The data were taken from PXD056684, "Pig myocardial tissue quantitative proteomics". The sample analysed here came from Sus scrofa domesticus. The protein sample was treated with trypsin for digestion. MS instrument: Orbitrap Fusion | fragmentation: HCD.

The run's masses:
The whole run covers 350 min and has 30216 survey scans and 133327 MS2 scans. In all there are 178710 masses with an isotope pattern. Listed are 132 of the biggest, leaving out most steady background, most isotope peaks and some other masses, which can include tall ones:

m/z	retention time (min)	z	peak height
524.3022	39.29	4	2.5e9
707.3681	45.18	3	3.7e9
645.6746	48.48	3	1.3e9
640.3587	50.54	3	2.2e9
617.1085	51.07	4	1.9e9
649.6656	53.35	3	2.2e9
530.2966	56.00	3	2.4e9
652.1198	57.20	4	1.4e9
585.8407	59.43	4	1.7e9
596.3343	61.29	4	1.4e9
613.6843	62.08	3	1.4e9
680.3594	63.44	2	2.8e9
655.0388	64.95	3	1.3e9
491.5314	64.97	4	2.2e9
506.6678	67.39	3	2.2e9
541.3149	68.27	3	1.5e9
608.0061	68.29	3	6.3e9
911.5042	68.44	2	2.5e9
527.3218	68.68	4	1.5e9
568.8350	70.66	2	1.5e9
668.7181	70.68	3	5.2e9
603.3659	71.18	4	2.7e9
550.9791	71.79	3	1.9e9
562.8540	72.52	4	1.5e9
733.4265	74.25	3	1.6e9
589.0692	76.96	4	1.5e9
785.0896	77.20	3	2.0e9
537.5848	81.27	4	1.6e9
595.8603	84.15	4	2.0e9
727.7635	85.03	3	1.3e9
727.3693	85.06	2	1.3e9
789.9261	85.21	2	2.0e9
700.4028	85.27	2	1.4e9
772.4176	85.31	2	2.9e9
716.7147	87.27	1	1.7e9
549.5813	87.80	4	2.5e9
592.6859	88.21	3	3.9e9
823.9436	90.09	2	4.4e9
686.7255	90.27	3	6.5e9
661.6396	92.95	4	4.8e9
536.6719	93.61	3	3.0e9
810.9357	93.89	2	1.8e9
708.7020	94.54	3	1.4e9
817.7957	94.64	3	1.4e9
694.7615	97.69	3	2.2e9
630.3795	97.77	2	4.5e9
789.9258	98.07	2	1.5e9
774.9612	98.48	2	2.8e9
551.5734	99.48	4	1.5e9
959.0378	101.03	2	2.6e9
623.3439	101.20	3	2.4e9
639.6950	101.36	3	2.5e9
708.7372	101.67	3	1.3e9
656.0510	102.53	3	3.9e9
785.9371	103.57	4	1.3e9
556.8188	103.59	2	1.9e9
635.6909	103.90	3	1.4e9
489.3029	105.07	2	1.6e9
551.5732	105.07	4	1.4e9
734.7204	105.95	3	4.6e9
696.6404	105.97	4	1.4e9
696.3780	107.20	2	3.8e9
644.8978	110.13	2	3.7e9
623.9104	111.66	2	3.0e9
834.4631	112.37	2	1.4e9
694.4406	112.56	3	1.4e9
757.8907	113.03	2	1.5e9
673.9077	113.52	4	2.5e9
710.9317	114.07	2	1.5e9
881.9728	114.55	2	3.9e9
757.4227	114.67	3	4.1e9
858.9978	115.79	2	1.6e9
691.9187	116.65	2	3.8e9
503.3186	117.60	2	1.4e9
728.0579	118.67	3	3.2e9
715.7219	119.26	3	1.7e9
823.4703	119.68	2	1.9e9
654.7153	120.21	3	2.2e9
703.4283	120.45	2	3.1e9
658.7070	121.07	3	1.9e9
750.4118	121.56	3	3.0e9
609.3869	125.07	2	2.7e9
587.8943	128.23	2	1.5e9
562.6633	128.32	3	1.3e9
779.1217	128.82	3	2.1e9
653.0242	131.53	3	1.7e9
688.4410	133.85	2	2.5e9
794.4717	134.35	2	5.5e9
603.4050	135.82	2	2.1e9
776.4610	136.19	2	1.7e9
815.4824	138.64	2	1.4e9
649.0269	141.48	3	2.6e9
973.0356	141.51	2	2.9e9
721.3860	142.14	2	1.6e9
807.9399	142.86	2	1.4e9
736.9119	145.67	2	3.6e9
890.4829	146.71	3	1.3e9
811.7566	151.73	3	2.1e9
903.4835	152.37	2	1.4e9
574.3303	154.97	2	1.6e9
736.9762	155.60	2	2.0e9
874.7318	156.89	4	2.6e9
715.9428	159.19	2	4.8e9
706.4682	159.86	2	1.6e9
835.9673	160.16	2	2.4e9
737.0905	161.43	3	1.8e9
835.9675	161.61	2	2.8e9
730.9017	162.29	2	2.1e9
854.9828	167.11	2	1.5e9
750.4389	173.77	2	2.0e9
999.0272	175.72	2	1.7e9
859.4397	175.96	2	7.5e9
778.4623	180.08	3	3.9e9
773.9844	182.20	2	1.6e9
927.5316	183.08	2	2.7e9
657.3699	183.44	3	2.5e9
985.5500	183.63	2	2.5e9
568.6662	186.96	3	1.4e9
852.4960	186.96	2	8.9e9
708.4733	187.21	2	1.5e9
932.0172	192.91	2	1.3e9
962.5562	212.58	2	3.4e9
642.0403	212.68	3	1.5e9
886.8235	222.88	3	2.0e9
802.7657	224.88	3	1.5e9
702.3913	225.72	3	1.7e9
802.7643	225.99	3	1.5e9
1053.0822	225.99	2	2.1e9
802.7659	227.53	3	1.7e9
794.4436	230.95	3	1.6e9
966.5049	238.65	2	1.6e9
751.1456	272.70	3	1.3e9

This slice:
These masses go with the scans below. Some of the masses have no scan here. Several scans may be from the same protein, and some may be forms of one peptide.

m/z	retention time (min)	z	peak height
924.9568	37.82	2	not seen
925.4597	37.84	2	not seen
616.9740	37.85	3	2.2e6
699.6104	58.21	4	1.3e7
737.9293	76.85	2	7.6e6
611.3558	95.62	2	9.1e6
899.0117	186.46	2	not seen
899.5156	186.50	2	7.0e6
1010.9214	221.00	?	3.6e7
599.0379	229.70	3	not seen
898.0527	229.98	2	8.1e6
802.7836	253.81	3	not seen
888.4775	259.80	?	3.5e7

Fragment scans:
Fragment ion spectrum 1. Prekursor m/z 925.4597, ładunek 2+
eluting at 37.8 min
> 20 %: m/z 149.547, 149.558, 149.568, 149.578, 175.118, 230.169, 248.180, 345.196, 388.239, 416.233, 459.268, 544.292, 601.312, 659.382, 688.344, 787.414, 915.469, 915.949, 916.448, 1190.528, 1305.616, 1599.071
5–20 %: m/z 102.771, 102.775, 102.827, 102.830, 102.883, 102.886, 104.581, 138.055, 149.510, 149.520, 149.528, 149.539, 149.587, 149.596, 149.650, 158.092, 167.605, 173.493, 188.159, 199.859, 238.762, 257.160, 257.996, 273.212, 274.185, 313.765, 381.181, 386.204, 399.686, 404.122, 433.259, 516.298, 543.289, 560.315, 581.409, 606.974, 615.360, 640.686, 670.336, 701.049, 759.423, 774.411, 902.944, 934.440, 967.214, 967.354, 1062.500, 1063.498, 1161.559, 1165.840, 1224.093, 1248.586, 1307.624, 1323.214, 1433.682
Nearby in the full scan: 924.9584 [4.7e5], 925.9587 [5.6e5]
Matched peaks:
175.118: y1
274.185: y2
459.268: y4
560.315: y5
659.382: y6
774.411: y7
934.440: y8
1062.500: y9
1161.559: y10
1248.586: y11
1305.616: y12
1433.682: y13
345.196: b1
416.233: b2
544.292: b3
601.312: b4
688.344: b5
787.414: b6
915.469: b7
1190.528: b9
158.092: y1-NH3
257.160: y2-NH3
543.289: y5-NH3
670.336: b5-H2O
388.239: a2
516.298: a3
759.423: a6
915.949: precursor-H2O++
916.448: precursor-NH3++
386.204: int. VTGQ
404.122: int. QC[+57.0215]D
230.169: tag ion
1063.498: y9 13C
Proposed sequence: [+229.1629]-DAQGSVQC[+57.0215]DVTGQVR at M+1
Posterior probability: 99%
Not ruled out: nothing close
Protein: Major vault protein (MVP, A0A4X1TW99)

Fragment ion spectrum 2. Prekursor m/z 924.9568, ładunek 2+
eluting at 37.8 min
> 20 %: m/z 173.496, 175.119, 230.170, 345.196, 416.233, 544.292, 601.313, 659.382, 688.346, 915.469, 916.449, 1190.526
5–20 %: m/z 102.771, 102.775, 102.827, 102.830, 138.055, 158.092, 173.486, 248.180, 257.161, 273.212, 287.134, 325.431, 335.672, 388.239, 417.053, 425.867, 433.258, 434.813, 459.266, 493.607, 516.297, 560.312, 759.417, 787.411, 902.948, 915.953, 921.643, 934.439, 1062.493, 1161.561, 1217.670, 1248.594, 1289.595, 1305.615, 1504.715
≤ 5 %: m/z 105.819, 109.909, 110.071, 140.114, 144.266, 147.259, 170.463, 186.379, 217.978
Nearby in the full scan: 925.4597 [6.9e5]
Matched peaks:
175.119: y1
459.266: y4
560.312: y5
659.382: y6
934.439: y8
1062.493: y9
1161.561: y10
1248.594: y11
1305.615: y12
1504.715: y14
345.196: b1
416.233: b2
544.292: b3
601.313: b4
688.346: b5
787.411: b6
915.469: b7
1190.526: b9
1289.595: b10
158.092: y1-NH3
257.161: y2-NH3
388.239: a2
516.297: a3
759.417: a6
915.953: precursor-H2O++
916.449: precursor-NH3++
287.134: int. TGQ
230.170: tag ion
Proposed sequence: [+229.1629]-DAQGSVQC[+57.0215]DVTGQVR
Posterior probability: 99%
Not ruled out: nothing close
Protein: Major vault protein (MVP, A0A4X1TW99)

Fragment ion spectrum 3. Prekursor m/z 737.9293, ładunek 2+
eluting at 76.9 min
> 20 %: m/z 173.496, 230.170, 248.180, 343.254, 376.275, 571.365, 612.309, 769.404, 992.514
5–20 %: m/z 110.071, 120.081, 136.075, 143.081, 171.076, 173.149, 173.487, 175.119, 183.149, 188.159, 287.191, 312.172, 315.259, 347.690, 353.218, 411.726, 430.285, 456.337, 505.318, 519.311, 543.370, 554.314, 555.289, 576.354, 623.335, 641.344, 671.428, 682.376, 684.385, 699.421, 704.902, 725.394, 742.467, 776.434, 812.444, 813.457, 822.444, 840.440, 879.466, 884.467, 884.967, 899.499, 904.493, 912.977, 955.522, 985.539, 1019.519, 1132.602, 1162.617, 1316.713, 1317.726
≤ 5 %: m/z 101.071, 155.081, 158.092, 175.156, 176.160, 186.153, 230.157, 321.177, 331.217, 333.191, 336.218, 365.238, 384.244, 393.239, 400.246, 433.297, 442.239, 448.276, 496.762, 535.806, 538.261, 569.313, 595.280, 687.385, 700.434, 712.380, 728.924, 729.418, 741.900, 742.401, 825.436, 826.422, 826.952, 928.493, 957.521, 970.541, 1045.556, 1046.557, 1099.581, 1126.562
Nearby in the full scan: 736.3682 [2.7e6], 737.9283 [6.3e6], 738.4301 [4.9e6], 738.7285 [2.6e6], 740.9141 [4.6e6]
Matched peaks:
376.275: y1
505.318: y2
576.354: y3
776.434: y5
904.493: y6
1019.519: y7
1132.602: y8
343.254: b1
456.337: b2
571.365: b3
699.421: b4
899.499: b6
970.541: b7
1099.581: b8
687.385: y4-H2O
315.259: a1
543.370: a3
671.428: a4
728.924: precursor-H2O++
729.418: precursor-NH3++
101.071: imm(Q)
230.170: tag ion
Proposed sequence: [+229.1629]-ILDQAEAEK[+229.1629]
Posterior probability: 99%
Not ruled out: nothing close
Protein: Major vault protein (MVP, A0A4X1TW99)

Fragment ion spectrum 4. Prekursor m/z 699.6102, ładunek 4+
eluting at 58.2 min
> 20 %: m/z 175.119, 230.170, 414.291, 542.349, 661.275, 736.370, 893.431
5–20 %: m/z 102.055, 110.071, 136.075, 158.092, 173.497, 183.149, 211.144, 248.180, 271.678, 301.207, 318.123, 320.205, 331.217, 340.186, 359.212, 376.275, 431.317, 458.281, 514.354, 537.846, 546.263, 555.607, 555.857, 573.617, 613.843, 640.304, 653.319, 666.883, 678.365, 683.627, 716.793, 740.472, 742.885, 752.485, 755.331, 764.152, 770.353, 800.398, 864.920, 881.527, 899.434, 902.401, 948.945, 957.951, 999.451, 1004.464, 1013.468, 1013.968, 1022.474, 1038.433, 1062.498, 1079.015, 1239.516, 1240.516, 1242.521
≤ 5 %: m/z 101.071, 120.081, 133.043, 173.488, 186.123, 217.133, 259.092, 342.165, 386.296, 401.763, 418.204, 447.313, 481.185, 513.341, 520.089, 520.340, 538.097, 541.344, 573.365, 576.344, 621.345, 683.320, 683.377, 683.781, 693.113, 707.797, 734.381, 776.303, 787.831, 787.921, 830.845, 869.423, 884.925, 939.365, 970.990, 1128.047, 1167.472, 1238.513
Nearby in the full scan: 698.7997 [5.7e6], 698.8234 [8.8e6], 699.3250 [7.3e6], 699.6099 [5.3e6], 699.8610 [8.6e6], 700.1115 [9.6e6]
Matched peaks:
175.119: y1
418.204: y4
546.263: y5
683.320: y6
342.165: y6++
770.353: y7
869.423: y8
613.843: y9++
678.365: y10++
742.885: y11++
800.398: y12++
864.920: y13++
893.431: y14++
957.951: y15++
1022.474: y16++
1079.015: y17++
301.207: b1
414.291: b2
542.349: b3
752.485: b5
881.527: b6
158.092: y1-NH3
884.925: y14-NH3++
948.945: y15-H2O++
1013.468: y16-H2O++
1013.968: y16-NH3++
386.296: a2
514.354: a3
183.149: int. PL-CO
211.144: int. PL
259.092: int. EE
340.186: int. PLE
101.071: imm(Q)
102.055: imm(E)
110.071: imm(H)
230.170: tag ion
Proposed sequence: [+229.1629]-ALQPLEEGEDEEK[+229.1629]VSHQAGDR
Posterior probability: 99%
Not ruled out: nothing close
Protein: Major vault protein (MVP, A0A4X1TW99)
Probably mixed in: [+229.1629]-K[+229.1629]QSPPK[+229.1629]K[+229.1629]PTPAAAAAEPFDNSTYR (5+, m/z 698.60): y5 640.304, y6 755.331, y7 902.401, y8 999.451

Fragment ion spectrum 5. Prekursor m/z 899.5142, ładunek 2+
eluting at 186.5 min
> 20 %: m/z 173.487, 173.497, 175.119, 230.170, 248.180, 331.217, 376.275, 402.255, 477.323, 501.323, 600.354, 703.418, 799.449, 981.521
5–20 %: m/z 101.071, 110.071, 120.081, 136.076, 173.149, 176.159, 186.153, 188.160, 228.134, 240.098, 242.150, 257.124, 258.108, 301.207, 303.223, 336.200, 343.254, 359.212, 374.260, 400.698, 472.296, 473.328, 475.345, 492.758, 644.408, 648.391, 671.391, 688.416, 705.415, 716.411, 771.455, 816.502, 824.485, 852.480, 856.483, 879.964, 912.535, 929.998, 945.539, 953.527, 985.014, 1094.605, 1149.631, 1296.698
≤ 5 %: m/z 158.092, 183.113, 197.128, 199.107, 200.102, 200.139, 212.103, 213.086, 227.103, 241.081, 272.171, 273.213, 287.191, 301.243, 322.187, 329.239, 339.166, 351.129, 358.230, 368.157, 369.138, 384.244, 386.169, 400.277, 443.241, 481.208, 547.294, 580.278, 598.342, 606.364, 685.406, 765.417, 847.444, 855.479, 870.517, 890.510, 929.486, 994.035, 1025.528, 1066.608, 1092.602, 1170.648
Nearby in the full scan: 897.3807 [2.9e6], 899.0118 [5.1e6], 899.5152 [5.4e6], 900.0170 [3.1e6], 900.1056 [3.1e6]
Matched peaks:
376.275: y1
477.323: y2
606.364: y3
703.418: y4
816.502: y5
945.539: y6
1092.602: y7
1149.631: y8
1296.698: y9
331.217: b1
402.255: b2
501.323: b3
648.391: b4
705.415: b5
852.480: b6
981.521: b7
1094.605: b8
685.406: y4-H2O
384.244: b2-H2O
303.223: a1
374.260: a2
473.328: a3
824.485: a6
953.527: a7
1066.608: a8
199.107: int. PE-CO
227.103: int. PE
481.208: int. FGFE
120.081: imm(F)
230.170: tag ion
Proposed sequence: [+229.1629]-TAVFGFEIPETK[+229.1629] at M+1
Posterior probability: 99%
Not ruled out: nothing close
Protein: Major vault protein (MVP, A0A4X1TW99)

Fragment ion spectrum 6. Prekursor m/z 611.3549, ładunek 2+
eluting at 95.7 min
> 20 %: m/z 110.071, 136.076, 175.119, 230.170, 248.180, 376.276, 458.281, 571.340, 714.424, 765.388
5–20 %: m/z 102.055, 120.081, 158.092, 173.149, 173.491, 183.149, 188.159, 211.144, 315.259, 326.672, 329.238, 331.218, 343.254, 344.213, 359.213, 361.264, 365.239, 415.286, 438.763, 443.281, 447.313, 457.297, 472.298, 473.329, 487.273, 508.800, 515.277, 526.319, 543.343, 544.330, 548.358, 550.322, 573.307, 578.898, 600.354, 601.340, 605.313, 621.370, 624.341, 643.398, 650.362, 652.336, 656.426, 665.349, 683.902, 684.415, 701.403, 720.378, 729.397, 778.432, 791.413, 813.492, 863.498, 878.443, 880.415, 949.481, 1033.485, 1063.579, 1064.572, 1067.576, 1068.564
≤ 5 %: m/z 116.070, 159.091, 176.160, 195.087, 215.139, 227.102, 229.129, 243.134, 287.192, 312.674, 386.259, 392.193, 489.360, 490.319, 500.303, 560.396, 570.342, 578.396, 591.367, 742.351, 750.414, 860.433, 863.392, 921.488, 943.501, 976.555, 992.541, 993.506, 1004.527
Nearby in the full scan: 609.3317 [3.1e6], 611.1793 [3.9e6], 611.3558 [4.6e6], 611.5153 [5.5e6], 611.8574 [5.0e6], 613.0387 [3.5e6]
Matched peaks:
175.119: y1
621.370: y5
750.414: y6
863.498: y7
359.213: b1
472.298: b2
601.340: b3
714.424: b4
813.492: b5
976.555: b6
158.092: y1-NH3
229.129: y2-NH3
392.193: y3-NH3
331.218: a1
102.055: imm(E)
136.076: imm(Y)
230.170: tag ion
Proposed sequence: [+229.1629]-ELELVYAR
Posterior probability: 99%
Not ruled out: nothing close
Protein: Major vault protein (MVP, A0A4X1TW99)

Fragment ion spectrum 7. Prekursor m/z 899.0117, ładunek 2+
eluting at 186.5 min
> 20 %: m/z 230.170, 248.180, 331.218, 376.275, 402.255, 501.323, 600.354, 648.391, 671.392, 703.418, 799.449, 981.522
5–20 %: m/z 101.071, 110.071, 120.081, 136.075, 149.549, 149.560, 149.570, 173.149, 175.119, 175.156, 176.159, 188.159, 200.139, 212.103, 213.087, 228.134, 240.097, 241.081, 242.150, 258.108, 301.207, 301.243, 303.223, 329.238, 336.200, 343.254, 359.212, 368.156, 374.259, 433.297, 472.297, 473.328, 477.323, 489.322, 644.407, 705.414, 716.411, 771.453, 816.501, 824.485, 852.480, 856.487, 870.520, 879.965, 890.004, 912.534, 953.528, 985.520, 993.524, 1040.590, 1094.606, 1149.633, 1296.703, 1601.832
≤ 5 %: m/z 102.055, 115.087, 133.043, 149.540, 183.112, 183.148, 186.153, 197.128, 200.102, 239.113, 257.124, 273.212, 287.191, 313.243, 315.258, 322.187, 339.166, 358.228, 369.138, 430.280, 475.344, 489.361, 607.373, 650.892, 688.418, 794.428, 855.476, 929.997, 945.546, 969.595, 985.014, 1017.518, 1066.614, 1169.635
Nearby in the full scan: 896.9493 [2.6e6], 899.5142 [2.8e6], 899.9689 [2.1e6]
Matched peaks:
376.275: y1
477.323: y2
703.418: y4
816.501: y5
945.546: y6
1149.633: y8
1296.703: y9
331.218: b1
402.255: b2
501.323: b3
648.391: b4
705.414: b5
852.480: b6
981.522: b7
1094.606: b8
303.223: a1
374.259: a2
473.328: a3
824.485: a6
953.528: a7
1066.614: a8
890.004: precursor-H2O++
102.055: imm(E)
120.081: imm(F)
230.170: tag ion
Proposed sequence: [+229.1629]-TAVFGFEIPETK[+229.1629]
Posterior probability: 99%
Not ruled out: nothing close
Protein: Major vault protein (MVP, A0A4X1TW99)

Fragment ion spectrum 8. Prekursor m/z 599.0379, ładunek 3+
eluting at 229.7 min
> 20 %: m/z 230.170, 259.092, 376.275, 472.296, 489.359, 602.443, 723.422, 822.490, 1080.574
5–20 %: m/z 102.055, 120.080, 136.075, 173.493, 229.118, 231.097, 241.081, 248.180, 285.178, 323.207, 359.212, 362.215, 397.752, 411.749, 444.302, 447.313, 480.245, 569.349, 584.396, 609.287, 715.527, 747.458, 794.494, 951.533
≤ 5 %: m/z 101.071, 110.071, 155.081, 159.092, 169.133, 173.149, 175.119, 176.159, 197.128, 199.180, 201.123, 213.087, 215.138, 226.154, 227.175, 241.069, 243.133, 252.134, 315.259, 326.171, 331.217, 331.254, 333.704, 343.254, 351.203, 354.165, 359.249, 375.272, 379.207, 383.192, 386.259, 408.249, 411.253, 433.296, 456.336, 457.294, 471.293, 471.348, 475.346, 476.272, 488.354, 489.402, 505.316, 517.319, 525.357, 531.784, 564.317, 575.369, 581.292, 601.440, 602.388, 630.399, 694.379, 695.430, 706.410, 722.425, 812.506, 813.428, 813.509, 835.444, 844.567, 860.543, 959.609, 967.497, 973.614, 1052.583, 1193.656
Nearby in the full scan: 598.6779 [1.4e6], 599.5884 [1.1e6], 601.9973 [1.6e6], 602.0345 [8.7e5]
Matched peaks:
376.275: y1
489.359: y2
602.443: y3
715.527: y4
844.567: y5
973.614: y6
359.212: b1
472.296: b2
569.349: b3
723.422: b5
822.490: b6
951.533: b7
1080.574: b8
1193.656: b9
359.249: y1-NH3
471.348: y2-H2O
331.217: a1
444.302: a2
695.430: a5
794.494: a6
1052.583: a8
155.081: int. PG
199.180: int. LL-CO
201.123: int. VE-CO
215.138: int. EL-CO
227.175: int. LL
229.118: int. VE
231.097: int. EE-CO
241.081: int. EE-H2O
243.133: int. EL
252.134: int. PPG
259.092: int. EE
351.203: int. PPGV
383.192: int. PGVE
480.245: int. PPGVE
609.287: int. PPGVEE
102.055: imm(E)
230.170: tag ion
Proposed sequence: [+229.1629]-ELPPGVEELLLK[+229.1629]
Posterior probability: 99%
Not ruled out: nothing close
Protein: Major vault protein (MVP, A0A4X1TW99)

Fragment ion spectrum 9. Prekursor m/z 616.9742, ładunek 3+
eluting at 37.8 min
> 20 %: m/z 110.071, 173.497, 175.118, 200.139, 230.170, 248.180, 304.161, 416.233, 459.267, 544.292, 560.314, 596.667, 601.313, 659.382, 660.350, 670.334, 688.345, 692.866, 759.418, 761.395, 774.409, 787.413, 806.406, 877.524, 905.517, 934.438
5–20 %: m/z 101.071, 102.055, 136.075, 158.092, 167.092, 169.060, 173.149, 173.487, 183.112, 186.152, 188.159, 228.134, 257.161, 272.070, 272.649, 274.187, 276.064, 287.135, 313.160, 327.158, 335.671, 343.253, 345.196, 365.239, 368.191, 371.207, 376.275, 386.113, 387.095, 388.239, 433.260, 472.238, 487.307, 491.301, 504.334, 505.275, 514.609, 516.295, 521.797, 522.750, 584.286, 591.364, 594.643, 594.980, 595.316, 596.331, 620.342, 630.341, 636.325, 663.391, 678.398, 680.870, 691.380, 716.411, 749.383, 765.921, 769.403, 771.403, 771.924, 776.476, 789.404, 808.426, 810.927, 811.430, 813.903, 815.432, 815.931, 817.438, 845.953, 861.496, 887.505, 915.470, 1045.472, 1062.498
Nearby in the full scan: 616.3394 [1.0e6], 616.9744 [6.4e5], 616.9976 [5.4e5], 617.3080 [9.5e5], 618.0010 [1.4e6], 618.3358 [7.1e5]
Same neutral mass as scan 2, at another charge and at about the same time. The peaks in common include scan 2's b6, b7, y1, y4, y5, y6, y8 and y9.
Matched peaks:
175.118: y1
274.187: y2
459.267: y4
560.314: y5
659.382: y6
774.409: y7
934.438: y8
1062.498: y9
345.196: b1
416.233: b2
544.292: b3
601.313: b4
688.345: b5
787.413: b6
915.470: b7
158.092: y1-NH3
257.161: y2-NH3
1045.472: y9-NH3
522.750: y9-H2O++
584.286: b4-NH3
670.334: b5-H2O
769.403: b6-H2O
388.239: a2
516.295: a3
660.350: a5
759.418: a6
287.135: int. TGQ
101.071: imm(Q)
230.170: tag ion
Proposed sequence: [+229.1629]-DAQGSVQC[+57.0215]DVTGQVR
Posterior probability: 99%
Not ruled out: nothing close
Protein: Major vault protein (MVP, A0A4X1TW99)

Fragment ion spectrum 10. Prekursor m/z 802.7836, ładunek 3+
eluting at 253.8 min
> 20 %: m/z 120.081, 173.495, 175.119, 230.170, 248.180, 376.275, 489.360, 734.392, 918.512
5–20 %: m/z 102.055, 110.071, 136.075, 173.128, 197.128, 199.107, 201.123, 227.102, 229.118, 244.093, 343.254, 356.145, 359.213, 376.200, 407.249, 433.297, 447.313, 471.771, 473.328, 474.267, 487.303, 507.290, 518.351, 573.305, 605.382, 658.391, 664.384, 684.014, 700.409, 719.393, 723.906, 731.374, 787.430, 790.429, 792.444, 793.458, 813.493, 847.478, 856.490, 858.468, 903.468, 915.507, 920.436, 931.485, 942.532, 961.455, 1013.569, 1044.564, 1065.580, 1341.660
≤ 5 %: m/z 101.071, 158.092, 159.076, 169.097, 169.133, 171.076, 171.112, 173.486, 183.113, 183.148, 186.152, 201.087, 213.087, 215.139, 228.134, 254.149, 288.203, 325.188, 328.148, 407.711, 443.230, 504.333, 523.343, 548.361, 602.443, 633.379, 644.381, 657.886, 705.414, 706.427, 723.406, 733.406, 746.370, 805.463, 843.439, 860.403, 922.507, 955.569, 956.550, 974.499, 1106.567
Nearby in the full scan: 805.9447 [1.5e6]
Matched peaks:
376.275: y1
447.313: y2
548.361: y3
605.382: y4
706.427: y5
793.458: y6
922.507: y7
700.409: b4
813.493: b5
942.532: b6
1013.569: b7
723.906: y13-H2O++
102.055: imm(E)
230.170: tag ion
Proposed sequence: [+229.1629]-DLLELEALSTAVESTGTAK[+229.1629]
Posterior probability: 99%
Not ruled out: nothing close
Protein: Major vault protein (MVP, A0A4X1TW99)
Probably mixed in: [+229.1629]-EIFDIAFPEEQAEALAVER (3+, m/z 802.75): y1 175.119, y4 474.267, y6 658.391, b4 734.392, y7 787.430, b5 847.478, y8 858.468, b6 918.512, b7 1065.580, y12 1341.660

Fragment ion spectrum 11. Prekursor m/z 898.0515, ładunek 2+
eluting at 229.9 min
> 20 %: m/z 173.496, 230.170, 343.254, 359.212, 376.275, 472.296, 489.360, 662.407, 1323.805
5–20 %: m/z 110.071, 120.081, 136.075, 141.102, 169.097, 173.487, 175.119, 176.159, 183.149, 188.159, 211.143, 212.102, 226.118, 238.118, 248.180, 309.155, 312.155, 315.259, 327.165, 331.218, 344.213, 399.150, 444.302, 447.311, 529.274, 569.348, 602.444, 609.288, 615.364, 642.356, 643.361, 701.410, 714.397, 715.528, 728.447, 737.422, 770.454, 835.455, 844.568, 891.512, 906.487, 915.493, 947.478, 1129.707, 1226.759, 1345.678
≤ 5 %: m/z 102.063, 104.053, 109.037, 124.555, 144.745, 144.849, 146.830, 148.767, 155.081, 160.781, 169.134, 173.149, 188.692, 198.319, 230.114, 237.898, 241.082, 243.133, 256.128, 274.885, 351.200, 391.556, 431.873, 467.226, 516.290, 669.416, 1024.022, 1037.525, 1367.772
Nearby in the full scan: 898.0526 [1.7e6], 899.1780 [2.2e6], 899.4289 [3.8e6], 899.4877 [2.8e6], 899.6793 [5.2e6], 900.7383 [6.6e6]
Same neutral mass as scan 8, at another charge and at about the same time. The peaks in common include scan 8's b1, b2, b3, y1, y2, y3, y4 and y5.
Matched peaks:
376.275: y1
489.360: y2
602.444: y3
715.528: y4
844.568: y5
1129.707: y8
1226.759: y9
1323.805: y10
662.407: y10++
359.212: b1
472.296: b2
569.348: b3
331.218: a1
444.302: a2
351.200: int. PPGV
609.288: int. PPGVEE
230.170: tag ion
Proposed sequence: [+229.1629]-ELPPGVEELLLK[+229.1629]
Posterior probability: 99%
Not ruled out: nothing close
Protein: Major vault protein (MVP, A0A4X1TW99)

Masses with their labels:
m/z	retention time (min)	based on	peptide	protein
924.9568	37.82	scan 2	[+229.1629]-DAQGSVQC[+57.0215]DVTGQVR	MVP
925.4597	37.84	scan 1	[+229.1629]-DAQGSVQC[+57.0215]DVTGQVR at M+1	MVP
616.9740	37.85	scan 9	[+229.1629]-DAQGSVQC[+57.0215]DVTGQVR	MVP
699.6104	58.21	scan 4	[+229.1629]-ALQPLEEGEDEEK[+229.1629]VSHQAGDR	MVP
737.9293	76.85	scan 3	[+229.1629]-ILDQAEAEK[+229.1629]	MVP
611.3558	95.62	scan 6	[+229.1629]-ELELVYAR	MVP
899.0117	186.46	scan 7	[+229.1629]-TAVFGFEIPETK[+229.1629]	MVP
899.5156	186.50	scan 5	[+229.1629]-TAVFGFEIPETK[+229.1629] at M+1	MVP
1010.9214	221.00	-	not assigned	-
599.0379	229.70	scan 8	[+229.1629]-ELPPGVEELLLK[+229.1629]	MVP
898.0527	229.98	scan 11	[+229.1629]-ELPPGVEELLLK[+229.1629]	MVP
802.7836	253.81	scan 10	[+229.1629]-DLLELEALSTAVESTGTAK[+229.1629]	MVP
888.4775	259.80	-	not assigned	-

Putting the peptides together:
- Scans 1, 2, 3, 4, 5, 6, 7, 8, 9, 10 and 11: 7 peptides of Major vault protein (MVP, A0A4X1TW99). These scans cover residues 68-82, 336-356, 418-429, 601-612, 693-701, 705-723 and 767-774 of its 900 residues.